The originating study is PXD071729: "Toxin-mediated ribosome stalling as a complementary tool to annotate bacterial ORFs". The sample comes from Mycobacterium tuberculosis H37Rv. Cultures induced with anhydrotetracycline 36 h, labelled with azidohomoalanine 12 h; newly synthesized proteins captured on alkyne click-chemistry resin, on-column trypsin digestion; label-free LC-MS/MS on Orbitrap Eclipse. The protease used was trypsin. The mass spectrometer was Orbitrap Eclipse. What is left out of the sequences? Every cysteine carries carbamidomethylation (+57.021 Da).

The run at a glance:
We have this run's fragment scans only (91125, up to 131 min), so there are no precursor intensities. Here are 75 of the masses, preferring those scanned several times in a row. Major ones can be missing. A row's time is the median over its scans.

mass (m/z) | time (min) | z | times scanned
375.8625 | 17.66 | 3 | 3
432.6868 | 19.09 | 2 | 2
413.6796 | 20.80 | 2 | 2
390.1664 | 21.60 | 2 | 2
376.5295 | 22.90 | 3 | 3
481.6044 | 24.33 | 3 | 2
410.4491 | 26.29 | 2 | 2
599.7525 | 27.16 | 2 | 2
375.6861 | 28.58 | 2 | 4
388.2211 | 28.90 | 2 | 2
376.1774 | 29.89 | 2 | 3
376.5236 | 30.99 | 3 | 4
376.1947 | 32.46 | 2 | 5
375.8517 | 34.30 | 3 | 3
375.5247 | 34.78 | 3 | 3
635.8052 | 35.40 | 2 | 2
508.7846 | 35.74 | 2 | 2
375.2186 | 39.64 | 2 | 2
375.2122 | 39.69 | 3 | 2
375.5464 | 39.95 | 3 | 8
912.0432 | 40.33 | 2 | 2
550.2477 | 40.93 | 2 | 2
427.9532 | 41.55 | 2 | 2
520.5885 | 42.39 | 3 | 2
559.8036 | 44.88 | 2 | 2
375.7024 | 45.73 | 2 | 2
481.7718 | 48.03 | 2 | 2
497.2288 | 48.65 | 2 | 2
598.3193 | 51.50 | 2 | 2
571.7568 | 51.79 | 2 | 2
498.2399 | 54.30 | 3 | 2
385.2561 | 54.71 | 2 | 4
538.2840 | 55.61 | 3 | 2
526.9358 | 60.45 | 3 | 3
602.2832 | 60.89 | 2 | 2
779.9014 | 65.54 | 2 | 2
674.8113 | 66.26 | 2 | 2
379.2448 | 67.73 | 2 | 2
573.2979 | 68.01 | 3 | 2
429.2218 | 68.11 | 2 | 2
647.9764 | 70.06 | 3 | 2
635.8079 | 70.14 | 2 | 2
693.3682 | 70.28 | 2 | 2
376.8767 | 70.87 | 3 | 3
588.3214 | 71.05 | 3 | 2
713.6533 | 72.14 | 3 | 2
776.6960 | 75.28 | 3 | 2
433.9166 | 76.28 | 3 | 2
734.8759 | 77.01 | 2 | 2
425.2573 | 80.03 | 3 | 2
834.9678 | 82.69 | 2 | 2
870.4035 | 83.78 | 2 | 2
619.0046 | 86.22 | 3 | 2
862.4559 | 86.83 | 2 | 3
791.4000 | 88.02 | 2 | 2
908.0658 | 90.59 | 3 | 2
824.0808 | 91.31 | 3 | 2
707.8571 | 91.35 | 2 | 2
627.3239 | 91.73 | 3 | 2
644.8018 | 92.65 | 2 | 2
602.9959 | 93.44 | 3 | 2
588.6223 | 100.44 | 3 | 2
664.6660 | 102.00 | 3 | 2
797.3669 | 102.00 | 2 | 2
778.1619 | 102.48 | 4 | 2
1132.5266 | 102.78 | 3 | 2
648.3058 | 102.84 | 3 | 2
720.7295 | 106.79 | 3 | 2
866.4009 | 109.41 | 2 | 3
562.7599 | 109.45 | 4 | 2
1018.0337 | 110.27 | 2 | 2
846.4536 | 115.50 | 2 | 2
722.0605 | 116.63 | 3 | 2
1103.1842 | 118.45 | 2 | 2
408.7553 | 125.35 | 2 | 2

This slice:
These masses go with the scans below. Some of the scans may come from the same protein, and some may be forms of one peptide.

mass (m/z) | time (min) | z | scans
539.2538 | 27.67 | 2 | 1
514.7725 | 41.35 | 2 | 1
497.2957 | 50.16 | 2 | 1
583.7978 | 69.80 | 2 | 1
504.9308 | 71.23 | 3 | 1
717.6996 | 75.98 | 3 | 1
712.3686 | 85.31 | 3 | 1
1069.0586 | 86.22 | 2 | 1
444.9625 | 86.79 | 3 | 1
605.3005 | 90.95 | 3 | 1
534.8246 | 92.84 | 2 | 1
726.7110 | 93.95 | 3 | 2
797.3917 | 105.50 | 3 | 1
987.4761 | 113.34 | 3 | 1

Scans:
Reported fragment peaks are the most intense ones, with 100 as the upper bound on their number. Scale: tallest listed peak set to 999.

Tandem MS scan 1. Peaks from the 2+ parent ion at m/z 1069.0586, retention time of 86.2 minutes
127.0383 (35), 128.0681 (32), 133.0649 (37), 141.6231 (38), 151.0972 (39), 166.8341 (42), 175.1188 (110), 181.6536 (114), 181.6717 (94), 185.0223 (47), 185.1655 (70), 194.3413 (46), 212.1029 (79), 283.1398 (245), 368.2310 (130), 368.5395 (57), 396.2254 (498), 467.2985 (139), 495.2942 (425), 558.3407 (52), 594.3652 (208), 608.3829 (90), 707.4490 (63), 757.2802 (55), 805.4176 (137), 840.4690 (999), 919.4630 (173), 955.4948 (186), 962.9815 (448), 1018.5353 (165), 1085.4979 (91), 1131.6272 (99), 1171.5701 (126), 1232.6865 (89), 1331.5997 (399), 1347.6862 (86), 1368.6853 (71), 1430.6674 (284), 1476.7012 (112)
Top candidate: IVPGGALVVCTDDPGGAALAQR
Est. probability: 90%
Ions assigned: 840.4690: y9; 396.2254: int(PGGAL); 962.9815: y20++; 495.2942: b6; 1331.5997: y13; 1430.6674: y14; 283.1398: int(PGGA); 955.4948: y10; 467.2985: a6; 1171.5701: y12; 175.1188: y1; 608.3829: b7; 212.1029: int(PGG); 185.1655: a2; 707.4490: b8; 558.3407: y5

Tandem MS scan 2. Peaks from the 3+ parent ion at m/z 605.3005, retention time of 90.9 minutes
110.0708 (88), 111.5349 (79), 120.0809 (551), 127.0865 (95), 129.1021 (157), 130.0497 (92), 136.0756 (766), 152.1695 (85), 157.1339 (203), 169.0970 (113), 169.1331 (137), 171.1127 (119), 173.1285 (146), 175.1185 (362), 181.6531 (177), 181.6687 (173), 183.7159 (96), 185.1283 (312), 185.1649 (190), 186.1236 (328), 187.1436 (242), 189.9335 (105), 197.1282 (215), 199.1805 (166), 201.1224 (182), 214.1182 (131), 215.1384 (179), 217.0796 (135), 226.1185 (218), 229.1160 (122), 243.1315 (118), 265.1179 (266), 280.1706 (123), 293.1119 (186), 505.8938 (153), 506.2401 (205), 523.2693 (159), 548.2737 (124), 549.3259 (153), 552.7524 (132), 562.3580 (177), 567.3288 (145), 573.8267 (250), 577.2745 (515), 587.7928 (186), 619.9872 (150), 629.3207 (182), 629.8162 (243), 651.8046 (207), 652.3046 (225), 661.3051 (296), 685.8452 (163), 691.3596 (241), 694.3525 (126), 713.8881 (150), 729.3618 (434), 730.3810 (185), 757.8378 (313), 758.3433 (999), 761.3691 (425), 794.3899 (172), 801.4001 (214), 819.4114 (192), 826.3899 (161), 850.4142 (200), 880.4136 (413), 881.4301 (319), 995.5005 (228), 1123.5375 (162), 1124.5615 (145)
Top candidate: none found

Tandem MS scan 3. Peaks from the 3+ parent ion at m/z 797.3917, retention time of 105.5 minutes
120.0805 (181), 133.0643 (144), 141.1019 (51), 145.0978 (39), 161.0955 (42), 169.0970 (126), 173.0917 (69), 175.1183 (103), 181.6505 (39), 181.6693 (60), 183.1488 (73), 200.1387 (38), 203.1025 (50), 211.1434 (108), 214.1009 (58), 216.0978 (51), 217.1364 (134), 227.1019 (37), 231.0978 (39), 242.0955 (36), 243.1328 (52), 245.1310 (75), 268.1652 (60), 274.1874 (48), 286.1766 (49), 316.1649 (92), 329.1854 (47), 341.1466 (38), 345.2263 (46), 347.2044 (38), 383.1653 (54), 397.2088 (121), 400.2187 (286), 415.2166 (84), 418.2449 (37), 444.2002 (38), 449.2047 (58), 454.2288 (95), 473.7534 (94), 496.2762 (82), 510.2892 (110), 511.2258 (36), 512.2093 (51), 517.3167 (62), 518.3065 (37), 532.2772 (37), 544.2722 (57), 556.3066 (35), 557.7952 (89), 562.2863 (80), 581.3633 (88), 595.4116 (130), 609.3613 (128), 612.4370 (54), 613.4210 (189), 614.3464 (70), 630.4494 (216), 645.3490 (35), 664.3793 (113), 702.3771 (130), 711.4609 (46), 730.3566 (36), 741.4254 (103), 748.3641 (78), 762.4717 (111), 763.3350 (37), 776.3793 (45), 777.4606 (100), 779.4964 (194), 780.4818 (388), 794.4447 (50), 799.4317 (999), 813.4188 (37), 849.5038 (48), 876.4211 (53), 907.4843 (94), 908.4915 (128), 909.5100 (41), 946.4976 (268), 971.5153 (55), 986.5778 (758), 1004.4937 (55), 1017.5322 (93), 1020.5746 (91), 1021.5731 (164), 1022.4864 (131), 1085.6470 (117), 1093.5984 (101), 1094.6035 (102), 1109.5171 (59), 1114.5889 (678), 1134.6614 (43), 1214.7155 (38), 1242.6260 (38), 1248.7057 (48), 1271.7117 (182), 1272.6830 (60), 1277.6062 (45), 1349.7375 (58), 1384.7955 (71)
Top candidate: TAIEFWQQGSQPAFPGLEEVR
Est. probability: 90%
Ions assigned: 799.4317: y7; 1114.5889: y10; 400.2187: y7++; 946.4976: y8; 120.0805: immonium F; 702.3771: y6; 397.2088: b4-H2O; 175.1183: y1; 473.7534: y8++; 1017.5322: y9; 316.1649: int(PAF); 557.7952: y10++; 415.2166: b4; 562.2863: b5; 748.3641: b6; 173.0917: b2; 268.1652: b3-H2O; 544.2722: b5-H2O; 1004.4937: b8; 876.4211: b7; 286.1766: b3; 274.1874: y2; 145.0978: a2; 532.2772: y4; 730.3566: b6-H2O; 645.3490: y5

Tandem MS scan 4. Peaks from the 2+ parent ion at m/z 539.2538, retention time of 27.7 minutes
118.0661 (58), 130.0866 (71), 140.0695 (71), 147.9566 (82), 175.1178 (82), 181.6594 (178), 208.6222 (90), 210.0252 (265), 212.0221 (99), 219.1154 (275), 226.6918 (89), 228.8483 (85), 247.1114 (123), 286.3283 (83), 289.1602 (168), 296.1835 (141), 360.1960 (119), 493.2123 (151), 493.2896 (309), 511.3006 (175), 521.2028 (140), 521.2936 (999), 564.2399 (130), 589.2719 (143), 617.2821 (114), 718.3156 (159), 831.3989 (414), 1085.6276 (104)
Top candidate: M(ox)VLEQGDGGR
Est. probability: 99%
Ions assigned: 831.3989: y8; 219.1154: a2; 289.1602: y3; 718.3156: y7; 589.2719: y6; 247.1114: b2; 360.1960: b3; 175.1178: y1

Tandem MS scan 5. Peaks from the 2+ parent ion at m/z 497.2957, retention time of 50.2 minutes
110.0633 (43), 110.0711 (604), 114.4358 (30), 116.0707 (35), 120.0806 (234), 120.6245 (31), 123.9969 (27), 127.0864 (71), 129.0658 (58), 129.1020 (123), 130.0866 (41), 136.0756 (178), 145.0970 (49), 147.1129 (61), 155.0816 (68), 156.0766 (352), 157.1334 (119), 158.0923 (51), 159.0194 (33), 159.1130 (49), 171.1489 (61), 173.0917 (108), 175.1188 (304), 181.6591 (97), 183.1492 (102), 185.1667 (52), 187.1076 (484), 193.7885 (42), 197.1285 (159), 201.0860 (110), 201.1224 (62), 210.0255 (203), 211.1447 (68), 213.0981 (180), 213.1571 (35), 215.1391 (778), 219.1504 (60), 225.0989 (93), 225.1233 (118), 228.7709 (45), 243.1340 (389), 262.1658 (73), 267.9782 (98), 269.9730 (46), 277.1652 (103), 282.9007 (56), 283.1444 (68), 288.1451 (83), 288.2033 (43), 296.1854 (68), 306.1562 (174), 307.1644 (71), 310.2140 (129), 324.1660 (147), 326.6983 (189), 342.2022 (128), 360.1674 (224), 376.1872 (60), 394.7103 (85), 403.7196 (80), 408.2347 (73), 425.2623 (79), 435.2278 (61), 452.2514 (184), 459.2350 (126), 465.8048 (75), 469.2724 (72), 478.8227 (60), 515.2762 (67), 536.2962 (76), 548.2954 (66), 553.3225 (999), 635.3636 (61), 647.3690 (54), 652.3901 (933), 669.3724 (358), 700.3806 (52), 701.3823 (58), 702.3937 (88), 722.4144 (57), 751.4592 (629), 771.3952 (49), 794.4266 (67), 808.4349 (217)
Top candidate: EIVVGAHLR
Est. probability: 99%
Ions assigned: 553.3225: y5; 652.3901: y6; 215.1391: a2; 751.4592: y7; 110.0711: immonium H; 243.1340: b2; 175.1188: y1; 326.6983: y6++; 342.2022: b3; 225.1233: b2-H2O; 277.1652: y5++; 425.2623: y3; 536.2962: y5-NH3; 408.2347: y3-NH3; 635.3636: y6-NH3; 129.0658: int(GA); 158.0923: y1-NH3; 288.2033: y2

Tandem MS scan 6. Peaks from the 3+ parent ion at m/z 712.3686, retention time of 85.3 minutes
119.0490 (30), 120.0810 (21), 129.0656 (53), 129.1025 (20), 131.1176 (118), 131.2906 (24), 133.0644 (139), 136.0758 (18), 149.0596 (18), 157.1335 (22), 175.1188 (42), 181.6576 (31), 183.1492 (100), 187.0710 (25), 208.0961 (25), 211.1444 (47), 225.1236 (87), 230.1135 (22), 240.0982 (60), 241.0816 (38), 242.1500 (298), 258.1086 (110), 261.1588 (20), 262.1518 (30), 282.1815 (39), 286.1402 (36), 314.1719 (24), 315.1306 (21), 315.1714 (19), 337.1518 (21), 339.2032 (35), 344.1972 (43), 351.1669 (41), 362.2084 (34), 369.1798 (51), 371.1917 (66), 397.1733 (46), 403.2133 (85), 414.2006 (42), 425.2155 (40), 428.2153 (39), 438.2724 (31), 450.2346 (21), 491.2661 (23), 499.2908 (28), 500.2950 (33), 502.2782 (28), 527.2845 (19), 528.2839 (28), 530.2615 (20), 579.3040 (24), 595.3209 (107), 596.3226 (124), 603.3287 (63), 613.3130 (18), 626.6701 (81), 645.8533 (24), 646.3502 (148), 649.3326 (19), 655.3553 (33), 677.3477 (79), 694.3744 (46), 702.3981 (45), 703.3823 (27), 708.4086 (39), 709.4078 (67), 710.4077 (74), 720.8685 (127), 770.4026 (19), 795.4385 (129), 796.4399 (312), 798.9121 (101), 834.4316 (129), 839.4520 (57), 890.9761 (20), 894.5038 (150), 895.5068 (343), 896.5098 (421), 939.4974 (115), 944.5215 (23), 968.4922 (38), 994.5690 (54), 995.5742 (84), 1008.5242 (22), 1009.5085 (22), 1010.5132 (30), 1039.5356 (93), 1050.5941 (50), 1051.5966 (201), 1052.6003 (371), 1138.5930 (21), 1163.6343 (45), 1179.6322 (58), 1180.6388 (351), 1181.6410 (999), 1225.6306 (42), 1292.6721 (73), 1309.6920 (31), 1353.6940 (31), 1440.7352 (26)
Top candidate: EQPLAGVSGASVAEHVTVPMR
Est. probability: 99%
Ions assigned: 834.4316: y17++; 720.8685: y14++; 939.4974: y19++; 258.1086: b2; 798.9121: y16++; 1039.5356: y9; 403.2133: y3; 626.6701: y19+++; 677.3477: y13++; 603.3287: y5; 240.0982: b2-H2O; 839.4520: y7; 702.3981: y6; 1225.6306: y11; 175.1188: y1; 968.4922: y8; 241.0816: b2-NH3; 1353.6940: y13; 502.2782: y4; 1440.7352: y14; 230.1135: a2; 337.1518: b3-H2O; 1138.5930: y10; 450.2346: b4-H2O; 890.9761: y18++; 770.4026: y15++; 613.3130: y11++
Another precursor seems to contribute: IQEGVVSLGLYSR/2 at m/z 710.89, with 242.1500: b2; 262.1518: y2; 371.1917: b3; 425.2155: y3; 428.2153: b4; 527.2845: b5; 595.3209: y5; 708.4086: y6; 795.4385: y7; 894.5038: y8; 1050.5941: y10; 1179.6322: y11

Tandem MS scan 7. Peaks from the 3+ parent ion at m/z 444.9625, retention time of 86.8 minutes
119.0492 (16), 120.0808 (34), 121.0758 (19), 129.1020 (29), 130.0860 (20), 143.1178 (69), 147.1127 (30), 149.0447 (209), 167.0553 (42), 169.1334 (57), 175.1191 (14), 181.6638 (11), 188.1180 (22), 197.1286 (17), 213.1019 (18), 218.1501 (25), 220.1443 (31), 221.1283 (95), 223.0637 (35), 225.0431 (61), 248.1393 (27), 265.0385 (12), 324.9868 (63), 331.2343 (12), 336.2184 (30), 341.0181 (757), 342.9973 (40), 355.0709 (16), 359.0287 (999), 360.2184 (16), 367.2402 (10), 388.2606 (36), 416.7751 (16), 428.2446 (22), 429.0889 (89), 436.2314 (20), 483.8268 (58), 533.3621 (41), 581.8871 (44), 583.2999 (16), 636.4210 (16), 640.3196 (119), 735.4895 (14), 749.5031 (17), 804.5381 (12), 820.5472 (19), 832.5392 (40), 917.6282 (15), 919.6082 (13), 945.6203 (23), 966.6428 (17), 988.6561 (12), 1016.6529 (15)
Top candidate: GIPVVLRPAVLAK
Est. probability: 90%
Ions assigned: 143.1178: a2; 483.8268: y9++; 581.8871: y11++; 533.3621: y10++; 832.5392: b8; 388.2606: y11+++; 147.1127: y1; 129.1020: y1-H2O; 218.1501: y2; 130.0860: y1-NH3; 966.6428: y9; 416.7751: b8++; 735.4895: b7; 331.2343: y3

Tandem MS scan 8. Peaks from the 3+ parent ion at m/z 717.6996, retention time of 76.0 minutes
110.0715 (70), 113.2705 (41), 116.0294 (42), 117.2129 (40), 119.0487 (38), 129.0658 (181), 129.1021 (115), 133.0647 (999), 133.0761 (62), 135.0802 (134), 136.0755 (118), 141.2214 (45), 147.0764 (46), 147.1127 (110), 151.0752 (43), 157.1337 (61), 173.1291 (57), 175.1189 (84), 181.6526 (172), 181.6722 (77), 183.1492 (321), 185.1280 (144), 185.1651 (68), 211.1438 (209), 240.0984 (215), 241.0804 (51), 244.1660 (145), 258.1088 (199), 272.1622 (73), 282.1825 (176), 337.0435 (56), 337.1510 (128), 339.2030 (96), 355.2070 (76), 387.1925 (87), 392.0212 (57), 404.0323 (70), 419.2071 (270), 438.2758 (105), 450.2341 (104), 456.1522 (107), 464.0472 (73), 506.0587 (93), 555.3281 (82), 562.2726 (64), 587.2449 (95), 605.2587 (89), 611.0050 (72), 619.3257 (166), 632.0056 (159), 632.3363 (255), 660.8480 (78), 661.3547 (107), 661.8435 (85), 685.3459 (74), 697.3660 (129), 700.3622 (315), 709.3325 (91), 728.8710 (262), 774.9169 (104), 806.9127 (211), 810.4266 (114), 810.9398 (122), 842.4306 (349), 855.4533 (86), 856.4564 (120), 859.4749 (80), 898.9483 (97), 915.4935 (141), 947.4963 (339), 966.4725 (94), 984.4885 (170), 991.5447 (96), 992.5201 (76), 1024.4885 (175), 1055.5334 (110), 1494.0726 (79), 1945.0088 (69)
Relative to scan 6, the neutral mass is about 15.99 Da heavier. Recurring here: that scan's b2 and y1. Moved by the same mass: scan 6's y3 to 419.2071, y5 to 619.3257, y7 to 855.4533, y8 to 984.4885, y9 to 1055.5334.
Top candidate: EQPLAGVSGASVAEHVTVPM(ox)R
Est. probability: 99%
Ions assigned: 842.4306: y17++; 947.4963: y19++; 419.2071: y3; 728.8710: y14++; 632.3363: y19+++ M+1; 240.0984: b2-H2O; 806.9127: y16++; 258.1088: b2; 282.1825: int(PLA); 984.4885: y8; 619.3257: y5; 632.0056: y19+++; 915.4935: y19-CH4SO++; 337.1510: b3-H2O; 810.4266: y17-CH4SO++; 1055.5334: y9; 450.2341: b4-H2O; 774.9169: y16-CH4SO++; 339.2030: int(QPL); 966.4725: y8-H2O; 855.4533: y7; 175.1189: y1; 555.3281: y5-CH4SO; 355.2070: y3-CH4SO; 685.3459: y13++; 110.0715: immonium H; 241.0804: b2-NH3

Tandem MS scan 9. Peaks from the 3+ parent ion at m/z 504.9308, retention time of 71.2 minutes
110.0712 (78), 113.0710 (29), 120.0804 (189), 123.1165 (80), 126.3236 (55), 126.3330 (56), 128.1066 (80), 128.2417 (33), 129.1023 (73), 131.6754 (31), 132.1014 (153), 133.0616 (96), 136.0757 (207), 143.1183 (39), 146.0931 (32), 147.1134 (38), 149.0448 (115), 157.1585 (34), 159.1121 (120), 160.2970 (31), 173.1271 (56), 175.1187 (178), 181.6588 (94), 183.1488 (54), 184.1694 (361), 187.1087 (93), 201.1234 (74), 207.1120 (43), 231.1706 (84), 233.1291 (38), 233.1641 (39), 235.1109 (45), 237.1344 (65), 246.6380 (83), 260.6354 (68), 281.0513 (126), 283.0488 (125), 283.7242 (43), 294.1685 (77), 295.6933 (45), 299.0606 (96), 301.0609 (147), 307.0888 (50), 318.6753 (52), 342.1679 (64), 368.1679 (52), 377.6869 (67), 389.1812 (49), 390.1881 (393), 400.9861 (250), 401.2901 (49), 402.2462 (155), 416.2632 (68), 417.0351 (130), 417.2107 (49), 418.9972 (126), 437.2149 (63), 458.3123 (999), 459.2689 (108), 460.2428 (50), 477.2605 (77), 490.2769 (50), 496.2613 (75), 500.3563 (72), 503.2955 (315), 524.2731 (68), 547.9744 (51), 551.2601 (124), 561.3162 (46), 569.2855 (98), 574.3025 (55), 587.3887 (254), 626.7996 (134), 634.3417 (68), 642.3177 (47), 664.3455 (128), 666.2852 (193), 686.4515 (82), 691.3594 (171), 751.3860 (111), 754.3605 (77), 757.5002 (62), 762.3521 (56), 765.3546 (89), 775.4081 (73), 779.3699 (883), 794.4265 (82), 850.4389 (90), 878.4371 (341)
Top candidate: VHMVGIGGAGMSGIAR
Est. probability: 90%
Ions assigned: 503.2955: y5; 175.1187: y1; 691.3594: y7; 751.3860: b8; 110.0712: immonium H; 416.2632: y4; 524.2731: b5; 634.3417: y6; 237.1344: b2; 368.1679: b3

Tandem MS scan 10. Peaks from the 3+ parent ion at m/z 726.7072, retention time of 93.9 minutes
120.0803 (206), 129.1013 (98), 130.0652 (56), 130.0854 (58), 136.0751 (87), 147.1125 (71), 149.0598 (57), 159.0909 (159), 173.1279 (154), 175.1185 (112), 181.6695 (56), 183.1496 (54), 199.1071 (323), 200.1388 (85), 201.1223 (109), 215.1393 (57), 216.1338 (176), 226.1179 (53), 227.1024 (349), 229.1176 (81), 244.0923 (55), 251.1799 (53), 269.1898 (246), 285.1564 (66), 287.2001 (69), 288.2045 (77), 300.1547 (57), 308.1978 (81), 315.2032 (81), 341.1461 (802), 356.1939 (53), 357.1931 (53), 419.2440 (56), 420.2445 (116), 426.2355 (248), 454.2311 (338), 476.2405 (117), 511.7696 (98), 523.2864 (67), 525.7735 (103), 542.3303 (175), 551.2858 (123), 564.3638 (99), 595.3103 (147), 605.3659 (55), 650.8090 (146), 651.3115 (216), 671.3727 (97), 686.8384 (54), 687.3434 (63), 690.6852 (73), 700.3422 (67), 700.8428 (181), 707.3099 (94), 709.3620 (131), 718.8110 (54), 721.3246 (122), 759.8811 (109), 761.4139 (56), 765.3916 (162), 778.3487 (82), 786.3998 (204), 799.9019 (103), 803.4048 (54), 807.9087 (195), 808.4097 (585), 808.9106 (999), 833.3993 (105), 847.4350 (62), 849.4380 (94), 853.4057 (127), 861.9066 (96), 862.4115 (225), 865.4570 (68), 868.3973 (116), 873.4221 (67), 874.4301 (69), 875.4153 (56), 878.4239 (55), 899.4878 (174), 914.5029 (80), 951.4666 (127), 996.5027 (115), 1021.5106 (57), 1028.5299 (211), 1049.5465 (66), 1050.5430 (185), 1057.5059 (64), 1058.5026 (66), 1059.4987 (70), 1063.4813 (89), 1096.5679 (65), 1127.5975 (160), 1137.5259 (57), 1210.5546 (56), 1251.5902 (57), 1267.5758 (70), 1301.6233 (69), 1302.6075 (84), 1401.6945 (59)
Top candidate: DGKDHVIWVVELDEPAAGVK isolated at M+1
Est. probability: 90%
Ions assigned: 1028.5299: y10; 786.3998: y8; 1050.5430: b9; 542.3303: y6; 899.4878: y9; 765.3916: b7; 1127.5975: y11; 159.0909: immonium W; 951.4666: b8; 476.2405: b8++; 525.7735: b9++; 129.1013: y1-H2O; 671.3727: y7; 147.1125: y1; 130.0854: y1-NH3

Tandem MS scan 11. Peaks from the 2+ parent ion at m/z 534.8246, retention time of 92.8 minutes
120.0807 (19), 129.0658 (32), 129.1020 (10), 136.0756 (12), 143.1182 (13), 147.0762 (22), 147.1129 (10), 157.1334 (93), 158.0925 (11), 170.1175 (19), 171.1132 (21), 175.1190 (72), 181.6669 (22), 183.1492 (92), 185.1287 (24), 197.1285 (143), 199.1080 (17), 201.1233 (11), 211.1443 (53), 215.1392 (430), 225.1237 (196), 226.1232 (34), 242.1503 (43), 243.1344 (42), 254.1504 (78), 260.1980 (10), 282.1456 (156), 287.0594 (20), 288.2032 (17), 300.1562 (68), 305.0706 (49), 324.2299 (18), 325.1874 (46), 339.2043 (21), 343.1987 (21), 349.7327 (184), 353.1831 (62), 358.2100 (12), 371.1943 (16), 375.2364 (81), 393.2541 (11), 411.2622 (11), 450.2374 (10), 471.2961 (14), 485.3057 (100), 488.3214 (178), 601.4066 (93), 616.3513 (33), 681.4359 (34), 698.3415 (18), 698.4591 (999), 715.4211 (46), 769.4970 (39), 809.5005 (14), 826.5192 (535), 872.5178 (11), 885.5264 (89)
Top candidate: EIGAPLLSLR
Est. probability: 99%
Ions assigned: 698.4591: y6; 826.5192: y8; 215.1392: a2; 225.1237: b2-H2O; 349.7327: y6++; 488.3214: y4; 282.1456: b3-H2O; 601.4066: y5; 183.1492: int(PL-CO); 375.2364: y3; 175.1190: y1; 300.1562: b3; 353.1831: b4-H2O; 211.1443: int(PL); 243.1344: b2; 769.4970: y7; 681.4359: y6-NH3; 129.0658: int(GA); 339.2043: int(IGAP); 343.1987: a4; 171.1132: int(IG); 324.2299: int(PLL); 288.2032: y2; 371.1943: b4; 471.2961: y4-NH3; 143.1182: int(IG-CO); 358.2100: y3-NH3; 411.2622: int(PLLS); 201.1233: int(LS); 158.0925: y1-NH3; 450.2374: b5-H2O
Another precursor seems to contribute: AIGLVMPQLK/2 at m/z 535.33, with 147.1129: y1; 185.1287: b2; 242.1503: b3; 260.1980: y2; 616.3513: y5; 715.4211: y6; 885.5264: y8

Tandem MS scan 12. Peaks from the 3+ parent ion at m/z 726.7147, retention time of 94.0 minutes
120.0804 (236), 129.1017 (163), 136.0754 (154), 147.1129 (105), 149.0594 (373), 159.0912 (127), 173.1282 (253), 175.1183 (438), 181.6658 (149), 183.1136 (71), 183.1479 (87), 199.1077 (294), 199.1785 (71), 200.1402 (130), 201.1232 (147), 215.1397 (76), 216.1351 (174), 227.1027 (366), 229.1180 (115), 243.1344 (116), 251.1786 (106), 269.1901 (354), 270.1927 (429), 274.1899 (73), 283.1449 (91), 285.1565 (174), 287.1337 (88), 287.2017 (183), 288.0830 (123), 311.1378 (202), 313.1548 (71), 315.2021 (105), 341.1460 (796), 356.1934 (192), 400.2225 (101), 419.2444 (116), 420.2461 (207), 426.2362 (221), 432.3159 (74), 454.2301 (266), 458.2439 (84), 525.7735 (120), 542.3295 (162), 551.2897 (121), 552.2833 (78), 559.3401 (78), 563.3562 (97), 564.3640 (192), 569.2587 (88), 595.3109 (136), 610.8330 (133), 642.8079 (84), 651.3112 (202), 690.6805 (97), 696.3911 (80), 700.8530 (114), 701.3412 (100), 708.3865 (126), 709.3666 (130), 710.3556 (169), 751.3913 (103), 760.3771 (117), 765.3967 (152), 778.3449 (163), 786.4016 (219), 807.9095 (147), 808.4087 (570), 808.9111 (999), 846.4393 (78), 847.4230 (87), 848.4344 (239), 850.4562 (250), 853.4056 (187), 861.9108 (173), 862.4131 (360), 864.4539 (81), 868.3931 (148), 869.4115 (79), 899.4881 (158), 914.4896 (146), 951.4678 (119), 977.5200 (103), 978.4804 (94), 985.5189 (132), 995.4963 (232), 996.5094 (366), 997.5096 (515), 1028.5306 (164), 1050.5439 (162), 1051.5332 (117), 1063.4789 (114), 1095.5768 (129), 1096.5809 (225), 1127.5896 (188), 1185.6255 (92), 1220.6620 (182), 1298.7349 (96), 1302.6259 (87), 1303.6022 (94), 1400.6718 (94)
Top candidate: DGKDHVIWVVELDEPAAGVK isolated at M+1
Est. probability: 90%
Ions assigned: 786.4016: y8; 1127.5896: y11; 1028.5306: y10; 129.1017: y1-H2O; 1050.5439: b9; 542.3295: y6; 899.4881: y9; 765.3967: b7; 159.0912: immonium W; 525.7735: b9++; 951.4678: b8; 147.1129: y1; 283.1449: b3-H2O

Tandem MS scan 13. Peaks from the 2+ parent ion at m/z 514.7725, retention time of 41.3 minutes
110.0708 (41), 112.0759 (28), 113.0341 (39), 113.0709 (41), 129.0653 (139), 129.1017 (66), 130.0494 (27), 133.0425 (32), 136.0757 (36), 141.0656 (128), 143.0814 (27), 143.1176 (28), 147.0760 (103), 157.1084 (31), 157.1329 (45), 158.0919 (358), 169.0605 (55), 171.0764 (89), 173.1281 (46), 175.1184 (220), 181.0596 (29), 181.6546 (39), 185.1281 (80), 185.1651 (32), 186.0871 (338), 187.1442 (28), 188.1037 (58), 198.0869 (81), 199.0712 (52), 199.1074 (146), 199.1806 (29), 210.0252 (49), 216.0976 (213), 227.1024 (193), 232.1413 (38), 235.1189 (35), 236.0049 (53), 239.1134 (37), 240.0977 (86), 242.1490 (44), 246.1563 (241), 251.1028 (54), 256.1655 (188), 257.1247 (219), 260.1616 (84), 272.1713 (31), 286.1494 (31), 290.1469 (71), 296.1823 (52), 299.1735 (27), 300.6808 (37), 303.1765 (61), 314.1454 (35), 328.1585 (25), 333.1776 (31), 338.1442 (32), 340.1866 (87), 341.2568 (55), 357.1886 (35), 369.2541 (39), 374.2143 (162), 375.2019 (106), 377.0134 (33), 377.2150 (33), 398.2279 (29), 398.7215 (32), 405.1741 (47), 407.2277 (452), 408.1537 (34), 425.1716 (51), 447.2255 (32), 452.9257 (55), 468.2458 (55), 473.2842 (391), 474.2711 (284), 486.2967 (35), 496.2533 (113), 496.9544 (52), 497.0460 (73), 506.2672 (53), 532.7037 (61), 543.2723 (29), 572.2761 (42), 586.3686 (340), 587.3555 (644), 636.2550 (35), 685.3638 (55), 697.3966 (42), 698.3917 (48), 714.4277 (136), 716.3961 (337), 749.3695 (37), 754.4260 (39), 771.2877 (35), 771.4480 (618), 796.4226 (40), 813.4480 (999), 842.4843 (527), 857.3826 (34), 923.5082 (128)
Top candidate: TNPELVEAR
Est. probability: 99%
Ions assigned: 813.4480: y7; 587.3555: y5; 407.2277: y7++; 158.0919: y1-NH3; 716.3961: y6; 474.2711: y4; 246.1563: y2; 175.1184: y1; 216.0976: b2; 375.2019: y3; 340.1866: int(PEL); 198.0869: b2-H2O; 188.1037: a2; 506.2672: precursor-NH3++; 199.0712: b2-NH3; 425.1716: b4-NH3; 698.3917: y6-H2O; 796.4226: y7-NH3; 357.1886: y3-H2O; 398.7215: y7-NH3++; 157.1084: y1-H2O; 398.2279: y7-H2O++
Another precursor seems to contribute: NAAGQIVAAGR/2 at m/z 514.29, with 186.0871: b2; 232.1413: y2; 257.1247: b3; 303.1765: y3; 314.1454: b4; 374.2143: y4; 473.2842: y5; 586.3686: y6; 714.4277: y7; 771.4480: y8; 842.4843: y9

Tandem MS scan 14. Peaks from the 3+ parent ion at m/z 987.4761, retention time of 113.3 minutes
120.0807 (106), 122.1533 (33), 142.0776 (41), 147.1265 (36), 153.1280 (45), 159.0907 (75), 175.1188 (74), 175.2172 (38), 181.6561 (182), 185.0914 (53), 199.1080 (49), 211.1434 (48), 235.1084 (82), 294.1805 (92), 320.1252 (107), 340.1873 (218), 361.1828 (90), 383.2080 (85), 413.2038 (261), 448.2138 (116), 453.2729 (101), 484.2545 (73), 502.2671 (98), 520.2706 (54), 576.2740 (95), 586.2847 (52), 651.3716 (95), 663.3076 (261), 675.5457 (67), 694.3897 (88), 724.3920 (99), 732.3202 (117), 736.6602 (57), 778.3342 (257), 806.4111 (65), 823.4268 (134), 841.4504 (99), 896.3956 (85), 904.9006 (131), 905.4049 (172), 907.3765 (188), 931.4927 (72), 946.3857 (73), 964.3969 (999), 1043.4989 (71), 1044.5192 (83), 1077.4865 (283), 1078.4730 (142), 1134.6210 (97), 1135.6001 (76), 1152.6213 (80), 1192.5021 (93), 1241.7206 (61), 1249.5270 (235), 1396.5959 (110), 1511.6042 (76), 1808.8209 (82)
Top candidate: ITWTPIEPTLPSIDFGDLGEDSGASGER
Est. probability: 99%
Ions assigned: 964.3969: y10; 1077.4865: y11; 413.2038: int(PSID); 663.3076: y7; 778.3342: y8; 1249.5270: y13; 340.1873: int(PIE); 907.3765: y9; 905.4049: y18++ M+1; 823.4268: b7-H2O; 904.9006: y18++; 448.2138: y4; 1396.5959: y14; 320.1252: int(DFG); 120.0807: immonium F; 841.4504: b7; 502.2671: b4; 1134.6210: b10-H2O; 651.3716: int(PIEPTL); 576.2740: y6; 1192.5021: y12; 361.1828: y3; 694.3897: b6-H2O; 896.3956: y18-NH3++; 383.2080: b3-H2O; 1152.6213: b10; 159.0907: immonium W; 175.1188: y1; 946.3857: y10-H2O; 484.2545: b4-H2O; 185.0914: int(PS); 199.1080: int(TP); 211.1434: int(PI)

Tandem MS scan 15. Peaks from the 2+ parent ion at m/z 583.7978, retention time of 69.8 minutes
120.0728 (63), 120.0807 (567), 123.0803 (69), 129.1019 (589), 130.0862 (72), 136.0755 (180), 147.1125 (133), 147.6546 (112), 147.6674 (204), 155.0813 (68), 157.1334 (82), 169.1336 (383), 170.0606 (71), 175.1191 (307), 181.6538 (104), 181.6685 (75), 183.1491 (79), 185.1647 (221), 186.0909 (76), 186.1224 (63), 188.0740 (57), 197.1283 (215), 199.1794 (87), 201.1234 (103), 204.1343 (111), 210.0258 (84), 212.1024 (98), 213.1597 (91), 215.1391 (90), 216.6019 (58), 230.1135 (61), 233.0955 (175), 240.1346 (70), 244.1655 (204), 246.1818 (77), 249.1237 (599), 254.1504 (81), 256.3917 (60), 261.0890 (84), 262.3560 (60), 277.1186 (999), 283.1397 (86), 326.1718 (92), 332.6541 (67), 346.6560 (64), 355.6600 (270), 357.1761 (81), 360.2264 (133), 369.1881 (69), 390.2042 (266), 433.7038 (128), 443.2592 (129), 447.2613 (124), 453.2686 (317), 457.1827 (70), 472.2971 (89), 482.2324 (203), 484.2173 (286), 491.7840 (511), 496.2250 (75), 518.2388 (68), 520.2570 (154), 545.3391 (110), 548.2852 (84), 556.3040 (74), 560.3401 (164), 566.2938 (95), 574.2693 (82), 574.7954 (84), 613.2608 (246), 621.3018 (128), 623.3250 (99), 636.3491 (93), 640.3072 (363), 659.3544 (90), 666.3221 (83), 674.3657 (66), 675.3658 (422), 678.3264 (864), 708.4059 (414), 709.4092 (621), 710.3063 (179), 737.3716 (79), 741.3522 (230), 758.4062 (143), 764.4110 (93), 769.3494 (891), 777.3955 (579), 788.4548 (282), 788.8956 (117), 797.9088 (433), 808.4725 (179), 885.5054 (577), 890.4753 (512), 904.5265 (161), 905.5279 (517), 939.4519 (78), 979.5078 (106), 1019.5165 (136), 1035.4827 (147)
Top candidate: FELVGTCGVGK
Est. probability: 99%
Ions assigned: 277.1186: b2; 678.3264: y7; 249.1237: a2; 129.1019: y1-H2O; 777.3955: y8; 120.0807: immonium F; 890.4753: y9; 390.2042: b3; 520.2570: y5; 1019.5165: y10; 147.1125: y1; 360.2264: y4; 621.3018: y6; 204.1343: y2; 574.7954: precursor-H2O++; 130.0862: y1-NH3; 186.1224: y2-H2O
Another precursor seems to contribute: GVPRDDEPPLDLSNVK/3 at m/z 584.30, with 246.1818: y2; 254.1504: b3; 560.3401: y5; 640.3072: b6; 675.3658: y6; 769.3494: b7; 788.4548: y7; 885.5054: y8

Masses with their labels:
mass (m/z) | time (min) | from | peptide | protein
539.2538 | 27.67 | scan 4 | M(ox)VLEQGDGGR | murC
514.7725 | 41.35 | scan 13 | TNPELVEAR | murC
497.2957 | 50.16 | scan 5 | EIVVGAHLR | Uncharacterized protein (O53462)
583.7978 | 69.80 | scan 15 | FELVGTCGVGK | murC
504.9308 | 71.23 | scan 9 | VHMVGIGGAGMSGIAR | murC
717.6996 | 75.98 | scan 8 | EQPLAGVSGASVAEHVTVPM(ox)R | murC
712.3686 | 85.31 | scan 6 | EQPLAGVSGASVAEHVTVPMR | murC
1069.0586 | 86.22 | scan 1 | IVPGGALVVCTDDPGGAALAQR | murC
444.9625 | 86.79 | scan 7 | GIPVVLRPAVLAK | murC
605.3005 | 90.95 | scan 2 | unlabelled | -
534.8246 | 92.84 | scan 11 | EIGAPLLSLR | Uncharacterized protein (O53462)
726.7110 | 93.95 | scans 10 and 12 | DGKDHVIWVVELDEPAAGVK isolated at M+1 | Uncharacterized protein (O53462)
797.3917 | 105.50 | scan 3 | TAIEFWQQGSQPAFPGLEEVR | Uncharacterized protein (O53462)
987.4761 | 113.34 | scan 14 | ITWTPIEPTLPSIDFGDLGEDSGASGER | Uncharacterized protein (O53462)

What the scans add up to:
- Scans 1, 4, 6, 7, 8, 9, 13 and 15: 7 peptides of UDP-N-acetylmuramate--L-alanine ligase (murC, P9WJL7). These scans cover residues 13-28, 87-95, 98-110, 216-237, 333-343, 368-377 and 417-437 of its 494 residues.
- Scans 3, 5, 10, 11, 12 and 14: 5 peptides of Uncharacterized protein (Rv2016, O53462). These scans cover residues 74-82, 101-121 and 134-191 of its 191 residues.